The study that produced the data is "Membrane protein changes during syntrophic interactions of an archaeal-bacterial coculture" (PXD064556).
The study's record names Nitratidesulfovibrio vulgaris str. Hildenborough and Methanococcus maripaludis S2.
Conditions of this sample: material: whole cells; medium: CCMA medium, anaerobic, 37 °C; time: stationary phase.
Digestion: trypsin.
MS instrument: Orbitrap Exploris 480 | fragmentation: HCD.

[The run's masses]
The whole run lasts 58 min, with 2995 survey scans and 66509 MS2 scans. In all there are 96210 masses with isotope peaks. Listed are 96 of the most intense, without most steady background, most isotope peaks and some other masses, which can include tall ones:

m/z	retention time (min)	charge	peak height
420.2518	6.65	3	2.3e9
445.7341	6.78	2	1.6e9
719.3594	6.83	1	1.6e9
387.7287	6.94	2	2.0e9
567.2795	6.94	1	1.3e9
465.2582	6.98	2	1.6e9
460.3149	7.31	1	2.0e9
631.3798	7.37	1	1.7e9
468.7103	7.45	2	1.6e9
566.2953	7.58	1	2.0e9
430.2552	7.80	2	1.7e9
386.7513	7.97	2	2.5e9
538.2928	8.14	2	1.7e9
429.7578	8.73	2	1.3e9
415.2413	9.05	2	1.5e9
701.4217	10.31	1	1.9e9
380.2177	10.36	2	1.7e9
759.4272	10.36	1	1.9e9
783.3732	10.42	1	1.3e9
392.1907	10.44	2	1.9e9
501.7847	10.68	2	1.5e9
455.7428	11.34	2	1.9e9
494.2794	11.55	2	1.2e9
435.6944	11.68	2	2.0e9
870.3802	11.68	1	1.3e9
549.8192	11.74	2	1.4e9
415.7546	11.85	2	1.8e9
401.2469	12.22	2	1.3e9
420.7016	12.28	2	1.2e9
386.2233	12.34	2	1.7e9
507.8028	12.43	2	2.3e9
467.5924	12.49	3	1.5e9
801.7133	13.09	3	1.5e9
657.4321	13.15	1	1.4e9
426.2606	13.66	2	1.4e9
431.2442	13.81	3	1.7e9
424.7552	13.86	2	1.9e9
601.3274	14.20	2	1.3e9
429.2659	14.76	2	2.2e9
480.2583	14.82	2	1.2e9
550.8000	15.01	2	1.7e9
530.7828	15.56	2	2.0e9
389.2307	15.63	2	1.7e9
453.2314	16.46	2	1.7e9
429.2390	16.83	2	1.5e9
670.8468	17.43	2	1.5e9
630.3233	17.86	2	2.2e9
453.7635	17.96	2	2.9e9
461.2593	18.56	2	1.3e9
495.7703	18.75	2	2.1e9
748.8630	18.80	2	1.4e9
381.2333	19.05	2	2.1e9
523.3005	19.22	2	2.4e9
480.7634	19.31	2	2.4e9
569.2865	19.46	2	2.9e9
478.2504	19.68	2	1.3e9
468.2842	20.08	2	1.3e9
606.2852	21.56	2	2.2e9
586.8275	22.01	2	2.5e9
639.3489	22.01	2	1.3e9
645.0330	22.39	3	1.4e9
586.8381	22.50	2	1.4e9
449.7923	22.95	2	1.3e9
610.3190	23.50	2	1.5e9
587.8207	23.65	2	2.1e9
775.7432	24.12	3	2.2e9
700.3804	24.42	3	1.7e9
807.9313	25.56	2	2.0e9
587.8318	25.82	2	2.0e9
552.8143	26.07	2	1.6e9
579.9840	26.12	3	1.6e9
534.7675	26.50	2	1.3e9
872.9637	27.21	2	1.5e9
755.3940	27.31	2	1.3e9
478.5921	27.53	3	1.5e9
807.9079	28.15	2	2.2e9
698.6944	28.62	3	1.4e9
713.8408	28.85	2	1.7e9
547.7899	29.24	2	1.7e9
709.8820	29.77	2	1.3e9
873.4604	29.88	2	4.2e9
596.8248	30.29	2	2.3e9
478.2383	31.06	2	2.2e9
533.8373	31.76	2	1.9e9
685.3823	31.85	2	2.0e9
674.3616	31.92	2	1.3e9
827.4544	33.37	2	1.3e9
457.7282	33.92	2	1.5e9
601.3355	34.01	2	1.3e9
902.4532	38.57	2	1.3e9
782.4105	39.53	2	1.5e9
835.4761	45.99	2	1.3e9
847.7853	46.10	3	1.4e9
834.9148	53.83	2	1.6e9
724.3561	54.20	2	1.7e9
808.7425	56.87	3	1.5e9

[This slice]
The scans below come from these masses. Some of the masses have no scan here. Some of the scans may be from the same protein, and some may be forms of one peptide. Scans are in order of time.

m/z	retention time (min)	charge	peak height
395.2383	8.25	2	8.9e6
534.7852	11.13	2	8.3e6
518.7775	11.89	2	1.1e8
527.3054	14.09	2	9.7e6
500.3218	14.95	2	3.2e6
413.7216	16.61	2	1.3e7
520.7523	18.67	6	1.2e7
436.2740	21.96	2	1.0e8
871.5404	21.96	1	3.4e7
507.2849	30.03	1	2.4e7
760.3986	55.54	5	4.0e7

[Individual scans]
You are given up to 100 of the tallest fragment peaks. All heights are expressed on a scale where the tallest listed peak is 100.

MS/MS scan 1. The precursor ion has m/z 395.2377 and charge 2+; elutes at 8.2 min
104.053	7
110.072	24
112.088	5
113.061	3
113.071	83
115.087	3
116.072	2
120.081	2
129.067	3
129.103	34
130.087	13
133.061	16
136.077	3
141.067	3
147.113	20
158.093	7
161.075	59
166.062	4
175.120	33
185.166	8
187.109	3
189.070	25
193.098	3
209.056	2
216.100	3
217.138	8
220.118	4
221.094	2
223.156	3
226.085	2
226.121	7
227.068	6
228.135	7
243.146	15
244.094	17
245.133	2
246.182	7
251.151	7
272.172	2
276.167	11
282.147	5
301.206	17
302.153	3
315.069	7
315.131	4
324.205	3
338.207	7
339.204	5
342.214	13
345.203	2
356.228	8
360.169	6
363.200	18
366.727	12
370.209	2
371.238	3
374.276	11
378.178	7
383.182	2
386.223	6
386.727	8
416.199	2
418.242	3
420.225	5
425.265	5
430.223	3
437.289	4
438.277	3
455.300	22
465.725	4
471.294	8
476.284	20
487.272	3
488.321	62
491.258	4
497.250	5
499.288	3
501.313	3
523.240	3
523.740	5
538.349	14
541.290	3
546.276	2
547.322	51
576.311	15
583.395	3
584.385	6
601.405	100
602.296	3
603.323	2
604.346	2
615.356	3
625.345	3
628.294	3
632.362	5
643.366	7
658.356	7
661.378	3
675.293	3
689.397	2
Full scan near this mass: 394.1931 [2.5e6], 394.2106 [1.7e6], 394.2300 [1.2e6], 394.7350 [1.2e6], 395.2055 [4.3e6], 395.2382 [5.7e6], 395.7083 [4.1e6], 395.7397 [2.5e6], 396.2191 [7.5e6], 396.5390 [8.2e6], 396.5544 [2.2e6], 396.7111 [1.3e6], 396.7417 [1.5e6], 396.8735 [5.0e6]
Peptide matches:
1. GMINKVK (very strong, 99%)
Protein: Large ribosomal subunit protein uL30 (rpmD, Q72CG2, Nitratidesulfovibrio vulgaris)
Ion assignments: 104.053 -> imm(M) | 129.103 -> y1-H2O | 130.087 -> y1-NH3 | 147.113 -> y1 | 161.075 -> a2 | 189.070 -> b2 | 246.182 -> y2 | 301.206 -> y5^2 | 302.153 -> b3 | 342.214 -> NKV internal | 356.228 -> INK internal | 366.727 -> y6^2 | 374.276 -> y3 | 386.727 -> precursor-NH3^2 | 416.199 -> b4 | 455.300 -> INKV internal | 471.294 -> y4-NH3 | 487.272 -> MINK internal | 488.321 -> y4 | 601.405 -> y5 | 625.345 -> b6-H2O | 643.366 -> b6

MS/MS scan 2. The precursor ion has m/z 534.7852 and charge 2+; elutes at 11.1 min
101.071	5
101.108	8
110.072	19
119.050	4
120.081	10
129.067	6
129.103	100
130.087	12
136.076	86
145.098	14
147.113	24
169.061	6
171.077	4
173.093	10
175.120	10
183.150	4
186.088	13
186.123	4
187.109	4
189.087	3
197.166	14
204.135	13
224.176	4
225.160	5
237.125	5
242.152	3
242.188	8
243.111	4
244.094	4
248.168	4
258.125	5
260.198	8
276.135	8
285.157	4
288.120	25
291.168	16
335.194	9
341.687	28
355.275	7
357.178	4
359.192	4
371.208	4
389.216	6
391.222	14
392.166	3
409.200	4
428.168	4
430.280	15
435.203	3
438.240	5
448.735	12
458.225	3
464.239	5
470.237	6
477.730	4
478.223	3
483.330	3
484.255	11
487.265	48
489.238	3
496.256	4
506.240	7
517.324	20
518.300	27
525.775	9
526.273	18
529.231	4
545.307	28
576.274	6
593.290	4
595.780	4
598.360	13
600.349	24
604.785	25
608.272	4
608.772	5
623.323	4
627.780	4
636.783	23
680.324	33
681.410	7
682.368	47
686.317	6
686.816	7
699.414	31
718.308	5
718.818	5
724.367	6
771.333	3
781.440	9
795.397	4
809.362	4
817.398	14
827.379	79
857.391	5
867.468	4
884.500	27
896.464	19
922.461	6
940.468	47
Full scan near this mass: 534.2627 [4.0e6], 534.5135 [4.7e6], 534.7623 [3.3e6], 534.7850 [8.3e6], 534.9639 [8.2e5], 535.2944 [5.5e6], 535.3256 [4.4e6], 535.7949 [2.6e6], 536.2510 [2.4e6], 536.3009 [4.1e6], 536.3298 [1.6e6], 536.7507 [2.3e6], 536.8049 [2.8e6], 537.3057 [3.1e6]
Peptide matches:
1. TADVHDALAR (strong, 85%)
2. KLFSEESTK (very weak, 5%)
Another sequence also explains some of the peaks.
Protein: Lipoprotein (Dvul_1730, A0A0H3AAW2, Nitratidesulfovibrio vulgaris)
Ion assignments, taking the likeliest candidate: 110.072 -> imm(H) | 145.098 -> a2 | 173.093 -> b2 | 175.120 -> y1 | 288.120 -> b3 | 341.687 -> y6^2 | 391.222 -> y7^2 | 430.280 -> y4 | 448.735 -> y8^2 | 484.255 -> y9^2 | 506.240 -> b5-H2O | 525.775 -> precursor-H2O^2 | 545.307 -> y5 | 682.368 -> y6 | 781.440 -> y7 | 896.464 -> y8
Likely also present: KIIQDTYGGM(+15.99)GHHGGGAFSGK (4+, m/z 534.26): 147.113 -> y1 | 204.135 -> y2 | 242.188 -> b2 | 291.168 -> y3 | 355.275 -> b3 | 438.240 -> y4 | 483.330 -> b4 | 598.360 -> b5 | 623.323 -> y7 | 817.398 -> y9

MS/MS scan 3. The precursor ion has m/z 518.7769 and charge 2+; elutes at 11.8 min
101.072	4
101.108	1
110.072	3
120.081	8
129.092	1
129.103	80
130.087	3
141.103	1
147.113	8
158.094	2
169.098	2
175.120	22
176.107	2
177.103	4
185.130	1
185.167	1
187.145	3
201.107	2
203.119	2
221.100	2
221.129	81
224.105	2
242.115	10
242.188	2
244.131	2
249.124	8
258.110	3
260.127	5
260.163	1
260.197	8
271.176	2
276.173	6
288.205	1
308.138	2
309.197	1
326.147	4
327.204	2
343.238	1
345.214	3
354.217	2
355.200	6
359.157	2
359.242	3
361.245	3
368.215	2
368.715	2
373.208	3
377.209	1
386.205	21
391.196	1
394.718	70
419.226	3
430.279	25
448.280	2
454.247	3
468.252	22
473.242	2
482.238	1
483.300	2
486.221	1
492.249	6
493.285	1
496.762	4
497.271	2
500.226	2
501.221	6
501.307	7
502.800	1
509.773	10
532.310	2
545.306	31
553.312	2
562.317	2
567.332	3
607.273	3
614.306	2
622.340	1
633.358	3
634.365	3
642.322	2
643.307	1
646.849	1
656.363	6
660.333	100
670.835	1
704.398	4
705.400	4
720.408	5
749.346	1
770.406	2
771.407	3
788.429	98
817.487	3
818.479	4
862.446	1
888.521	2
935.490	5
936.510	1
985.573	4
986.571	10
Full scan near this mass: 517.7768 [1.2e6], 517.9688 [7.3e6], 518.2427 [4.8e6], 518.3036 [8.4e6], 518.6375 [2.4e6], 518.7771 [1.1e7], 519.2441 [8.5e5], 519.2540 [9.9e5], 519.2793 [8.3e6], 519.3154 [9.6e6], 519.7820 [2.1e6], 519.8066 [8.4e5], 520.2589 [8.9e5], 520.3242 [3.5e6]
Peptide matches:
1. TFKDDAAIR (very strong, 99%)
Protein: Large ribosomal subunit protein uL30 (rpmD, Q72CG2, Nitratidesulfovibrio vulgaris)
Ion assignments: 101.108 -> imm(K) | 120.081 -> imm(F) | 158.094 -> y1-NH3 | 175.120 -> y1 | 185.130 -> AI internal | 221.129 -> a2 | 244.131 -> KD internal | 249.124 -> b2 | 258.110 -> DAA internal | 271.176 -> y2-NH3 | 276.173 -> FK internal | 288.205 -> y2 | 359.157 -> KDD internal | 359.242 -> y3 | 386.205 -> y7-NH3^2 | 391.196 -> FKD internal | 394.718 -> y7^2 | 430.279 -> y4 | 468.252 -> y8^2 | 492.249 -> b4 | 509.773 -> precursor-H2O^2 | 545.306 -> y5 | 607.273 -> b5 | 642.322 -> y6-H2O | 643.307 -> y6-NH3 | 660.333 -> y6 | 749.346 -> b7 | 771.407 -> y7-NH3 | 788.429 -> y7 | 935.490 -> y8
Likely also present: IKTSHPAIATLGSQK (3+, m/z 517.97): 147.113 -> y1 | 242.188 -> b2 | 343.238 -> b3 | 419.226 -> y4 | 532.310 -> y5 | 633.358 -> y6 | 704.398 -> y7 | 817.487 -> y8 | 888.521 -> y9 | 985.573 -> y10

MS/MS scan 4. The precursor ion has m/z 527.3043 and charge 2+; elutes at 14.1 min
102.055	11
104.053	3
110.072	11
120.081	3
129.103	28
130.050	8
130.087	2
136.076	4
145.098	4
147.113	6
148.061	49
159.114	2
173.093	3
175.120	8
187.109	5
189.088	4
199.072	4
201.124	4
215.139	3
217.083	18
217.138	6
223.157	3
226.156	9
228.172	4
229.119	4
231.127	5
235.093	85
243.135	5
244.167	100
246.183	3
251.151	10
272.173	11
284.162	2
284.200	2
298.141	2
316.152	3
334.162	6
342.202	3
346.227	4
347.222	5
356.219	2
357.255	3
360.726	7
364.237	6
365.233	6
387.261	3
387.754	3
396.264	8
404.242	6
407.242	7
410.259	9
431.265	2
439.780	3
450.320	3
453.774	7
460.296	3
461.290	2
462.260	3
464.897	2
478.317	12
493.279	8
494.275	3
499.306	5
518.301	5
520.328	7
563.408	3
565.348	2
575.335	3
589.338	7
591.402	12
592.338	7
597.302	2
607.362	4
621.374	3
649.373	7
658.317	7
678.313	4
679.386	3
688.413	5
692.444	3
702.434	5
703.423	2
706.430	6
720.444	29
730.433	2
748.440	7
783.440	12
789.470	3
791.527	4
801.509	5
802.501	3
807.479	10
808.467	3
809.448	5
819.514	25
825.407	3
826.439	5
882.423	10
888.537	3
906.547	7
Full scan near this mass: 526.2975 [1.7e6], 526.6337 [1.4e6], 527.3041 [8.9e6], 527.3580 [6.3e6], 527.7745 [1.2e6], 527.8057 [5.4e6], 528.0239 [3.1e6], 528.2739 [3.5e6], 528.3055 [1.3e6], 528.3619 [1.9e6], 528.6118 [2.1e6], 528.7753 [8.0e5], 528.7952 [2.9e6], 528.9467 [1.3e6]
Peptide matches:
1. VKHLIEVSE (very strong, 99%)
Protein: Large ribosomal subunit protein uL30 (rpmD, Q72CG2, Nitratidesulfovibrio vulgaris)
Ion assignments: 102.055 -> imm(E) | 110.072 -> imm(H) | 130.050 -> y1-H2O | 148.061 -> y1 | 159.114 -> VS-CO internal | 187.109 -> VS internal | 201.124 -> EV-CO internal | 215.139 -> IE-CO internal | 217.083 -> y2-H2O | 223.157 -> HL-CO internal | 228.172 -> b2 | 229.119 -> EV internal | 235.093 -> y2 | 243.135 -> IE internal | 251.151 -> HL internal | 316.152 -> y3-H2O | 334.162 -> y3 | 342.202 -> IEV internal | 347.222 -> b3-H2O | 356.219 -> LIE internal | 360.726 -> b6^2 | 364.237 -> HLI internal | 365.233 -> b3 | 410.259 -> b7^2 | 450.320 -> a4 | 453.774 -> b8^2 | 461.290 -> b4-NH3 | 478.317 -> b4 | 493.279 -> HLIE internal | 518.301 -> precursor-H2O^2 | 563.408 -> a5 | 591.402 -> b5 | 702.434 -> b6-H2O | 703.423 -> b6-NH3 | 720.444 -> b6 | 801.509 -> b7-H2O | 819.514 -> b7 | 826.439 -> y7 | 888.537 -> b8-H2O | 906.547 -> b8

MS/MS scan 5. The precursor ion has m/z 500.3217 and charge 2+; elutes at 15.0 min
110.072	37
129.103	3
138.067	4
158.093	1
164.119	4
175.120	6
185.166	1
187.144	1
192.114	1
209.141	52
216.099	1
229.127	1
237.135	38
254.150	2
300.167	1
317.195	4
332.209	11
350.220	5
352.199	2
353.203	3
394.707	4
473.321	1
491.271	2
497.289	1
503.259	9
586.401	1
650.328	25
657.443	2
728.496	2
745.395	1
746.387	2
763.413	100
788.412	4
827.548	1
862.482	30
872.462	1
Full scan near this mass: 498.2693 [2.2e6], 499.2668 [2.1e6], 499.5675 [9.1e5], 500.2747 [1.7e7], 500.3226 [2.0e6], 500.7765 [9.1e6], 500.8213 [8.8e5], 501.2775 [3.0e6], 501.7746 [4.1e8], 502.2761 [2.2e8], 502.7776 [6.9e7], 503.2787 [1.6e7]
Peptide matches:
1. ATVAALGLRK (strong, 90%)
Protein: Large ribosomal subunit protein uL30 (rpmD, Q72CG2, Nitratidesulfovibrio vulgaris)
Ion assignments: 129.103 -> y1-H2O | 254.150 -> b3-H2O | 473.321 -> y4 | 586.401 -> y5 | 657.443 -> y6 | 827.548 -> y8
Likely also present: HVLFGEAAR (2+, m/z 500.27): 175.120 -> y1 | 237.135 -> b2 | 317.195 -> y3 | 350.220 -> b3 | 497.289 -> b4 | 503.259 -> y5 | 650.328 -> y6 | 763.413 -> y7 | 862.482 -> y8

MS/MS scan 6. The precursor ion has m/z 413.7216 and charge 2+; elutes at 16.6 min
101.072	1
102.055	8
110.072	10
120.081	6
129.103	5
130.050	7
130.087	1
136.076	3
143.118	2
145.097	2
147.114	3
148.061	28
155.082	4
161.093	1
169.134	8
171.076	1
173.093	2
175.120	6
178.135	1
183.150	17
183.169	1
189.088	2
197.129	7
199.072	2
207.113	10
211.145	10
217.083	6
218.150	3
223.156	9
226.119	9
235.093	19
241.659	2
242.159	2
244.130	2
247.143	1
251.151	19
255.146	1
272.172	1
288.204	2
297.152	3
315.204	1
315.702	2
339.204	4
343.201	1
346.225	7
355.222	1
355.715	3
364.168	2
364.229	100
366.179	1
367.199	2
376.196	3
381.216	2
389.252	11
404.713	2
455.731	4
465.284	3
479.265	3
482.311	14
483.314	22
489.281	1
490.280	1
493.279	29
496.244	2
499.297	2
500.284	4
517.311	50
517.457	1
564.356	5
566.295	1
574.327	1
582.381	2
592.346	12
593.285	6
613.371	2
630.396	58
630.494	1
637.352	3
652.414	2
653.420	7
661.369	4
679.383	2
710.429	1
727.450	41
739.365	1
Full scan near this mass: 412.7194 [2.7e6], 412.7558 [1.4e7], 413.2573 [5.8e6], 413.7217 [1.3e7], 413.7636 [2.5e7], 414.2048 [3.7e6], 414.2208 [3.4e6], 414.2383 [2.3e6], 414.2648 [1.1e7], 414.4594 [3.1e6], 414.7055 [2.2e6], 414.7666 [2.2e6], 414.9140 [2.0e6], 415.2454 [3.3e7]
Against scan 4, the neutral mass is about 227.17 Da lighter. Recurring here: that scan's y1 and y2. Shifted by that mass, divided by the ion's charge: that scan's b4 to 251.151 (b2 here), b6 to 493.279 (b4 here), b6^2 to 247.143 (b4^2 here), b7 to 592.346 (b5 here), b8 to 679.383 (b6 here).
Peptide matches:
1. HLIEVSE (very strong, 99%)
Protein: Large ribosomal subunit protein uL30 (rpmD, Q72CG2, Nitratidesulfovibrio vulgaris)
Ion assignments: 102.055 -> imm(E) | 110.072 -> imm(H) | 130.050 -> y1-H2O | 148.061 -> y1 | 217.083 -> y2-H2O | 223.156 -> a2 | 235.093 -> y2 | 247.143 -> b4^2 | 251.151 -> b2 | 346.225 -> b3-H2O | 404.713 -> precursor-H2O^2 | 465.284 -> a4 | 493.279 -> b4 | 564.356 -> a5 | 592.346 -> b5 | 661.369 -> b6-H2O | 679.383 -> b6
Likely also present: ATAVPLPR (2+, m/z 412.76): 173.093 -> b2 | 175.120 -> y1 | 244.130 -> b3 | 272.172 -> y2 | 343.201 -> b4 | 482.311 -> y4 | 652.414 -> y6

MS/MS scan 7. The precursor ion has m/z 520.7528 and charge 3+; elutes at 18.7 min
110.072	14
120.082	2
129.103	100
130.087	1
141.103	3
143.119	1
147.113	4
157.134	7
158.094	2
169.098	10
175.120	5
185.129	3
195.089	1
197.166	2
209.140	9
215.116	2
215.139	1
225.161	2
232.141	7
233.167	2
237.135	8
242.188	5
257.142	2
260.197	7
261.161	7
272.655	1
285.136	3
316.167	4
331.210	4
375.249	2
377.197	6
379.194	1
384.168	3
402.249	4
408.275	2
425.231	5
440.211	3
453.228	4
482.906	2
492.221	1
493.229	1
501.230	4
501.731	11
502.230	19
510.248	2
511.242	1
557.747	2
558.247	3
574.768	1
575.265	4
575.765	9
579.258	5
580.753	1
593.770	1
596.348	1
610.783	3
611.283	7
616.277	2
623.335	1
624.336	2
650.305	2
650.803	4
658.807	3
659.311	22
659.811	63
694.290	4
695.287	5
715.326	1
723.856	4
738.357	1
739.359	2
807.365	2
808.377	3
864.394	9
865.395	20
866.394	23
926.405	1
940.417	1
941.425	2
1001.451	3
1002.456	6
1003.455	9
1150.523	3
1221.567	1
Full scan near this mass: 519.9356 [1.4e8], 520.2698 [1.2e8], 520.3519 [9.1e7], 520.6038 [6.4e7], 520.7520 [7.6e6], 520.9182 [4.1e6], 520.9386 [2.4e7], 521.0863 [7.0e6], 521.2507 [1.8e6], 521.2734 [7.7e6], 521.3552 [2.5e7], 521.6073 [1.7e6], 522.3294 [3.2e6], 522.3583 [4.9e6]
Peptide matches: no reliable match
Some peaks fit a peptide that may have been co-isolated: IKPAFHGLDSDMAR (3+, m/z 519.94): 175.120 -> y1 | 242.188 -> b2 | 377.197 -> y3 | 492.221 -> y4 | 579.258 -> y5 | 807.365 -> y7 | 864.394 -> y8 | 1001.451 -> y9

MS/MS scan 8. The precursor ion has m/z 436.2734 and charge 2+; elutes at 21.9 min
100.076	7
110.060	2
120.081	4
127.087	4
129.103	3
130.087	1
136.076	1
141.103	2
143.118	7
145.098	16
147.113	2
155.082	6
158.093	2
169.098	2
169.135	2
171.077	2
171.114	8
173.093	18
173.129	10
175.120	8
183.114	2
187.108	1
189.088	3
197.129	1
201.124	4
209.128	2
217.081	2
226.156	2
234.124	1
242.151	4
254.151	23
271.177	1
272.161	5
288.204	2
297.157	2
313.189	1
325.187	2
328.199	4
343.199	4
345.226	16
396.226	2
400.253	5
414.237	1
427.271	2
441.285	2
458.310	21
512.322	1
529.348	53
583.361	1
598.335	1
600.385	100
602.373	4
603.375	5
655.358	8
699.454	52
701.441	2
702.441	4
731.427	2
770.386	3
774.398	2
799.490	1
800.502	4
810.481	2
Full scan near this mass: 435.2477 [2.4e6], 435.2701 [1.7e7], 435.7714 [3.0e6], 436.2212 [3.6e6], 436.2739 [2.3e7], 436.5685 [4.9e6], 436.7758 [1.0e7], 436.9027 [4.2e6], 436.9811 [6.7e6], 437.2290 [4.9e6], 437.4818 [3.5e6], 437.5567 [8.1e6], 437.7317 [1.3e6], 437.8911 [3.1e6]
Against scan 5, the neutral mass is about 128.10 Da lighter. Shifted by that mass: scan 5's y4 to 345.226 (y3 here), y5 to 458.310 (y4 here), y6 to 529.348 (y5 here), y8 to 699.454 (y7 here).
Peptide matches:
1. ATVAALGLR (very strong, 99%)
Protein: Large ribosomal subunit protein uL30 (rpmD, Q72CG2, Nitratidesulfovibrio vulgaris)
Ion assignments: 143.118 -> VA-CO internal | 145.098 -> a2 | 155.082 -> b2-H2O | 158.093 -> y1-NH3 | 171.114 -> VA internal | 173.093 -> b2 | 173.129 -> TV-CO internal | 175.120 -> y1 | 183.114 -> TV-H2O internal | 201.124 -> TV internal | 242.151 -> VAA internal | 254.151 -> b3-H2O | 271.177 -> y2-NH3 | 272.161 -> b3 | 288.204 -> y2 | 313.189 -> AALG internal | 325.187 -> b4-H2O | 328.199 -> y3-NH3 | 343.199 -> b4 | 345.226 -> y3 | 396.226 -> b5-H2O | 414.237 -> b5 | 427.271 -> precursor-H2O^2 | 441.285 -> y4-NH3 | 458.310 -> y4 | 512.322 -> y5-NH3 | 529.348 -> y5 | 583.361 -> y6-NH3 | 600.385 -> y6 | 699.454 -> y7 | 800.502 -> y8

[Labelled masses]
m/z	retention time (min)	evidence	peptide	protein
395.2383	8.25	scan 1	GMINKVK	rpmD
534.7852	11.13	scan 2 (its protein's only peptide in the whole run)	TADVHDALAR	Lipoprotein (A0A0H3AAW2) (rests on one peptide)
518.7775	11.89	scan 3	TFKDDAAIR	rpmD
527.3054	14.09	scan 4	VKHLIEVSE	rpmD
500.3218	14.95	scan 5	ATVAALGLRK	rpmD
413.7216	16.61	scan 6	HLIEVSE	rpmD
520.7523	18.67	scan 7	unlabelled	-
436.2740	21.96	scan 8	ATVAALGLR	rpmD
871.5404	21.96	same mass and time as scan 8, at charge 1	ATVAALGLR	rpmD
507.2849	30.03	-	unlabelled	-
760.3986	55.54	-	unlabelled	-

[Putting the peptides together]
- Scans 1, 3, 4, 5, 6 and 8: 6 peptides of Large ribosomal subunit protein uL30 (rpmD, Q72CG2, Nitratidesulfovibrio vulgaris). These scans cover residues 19-28 and 34-56 of its 56 residues.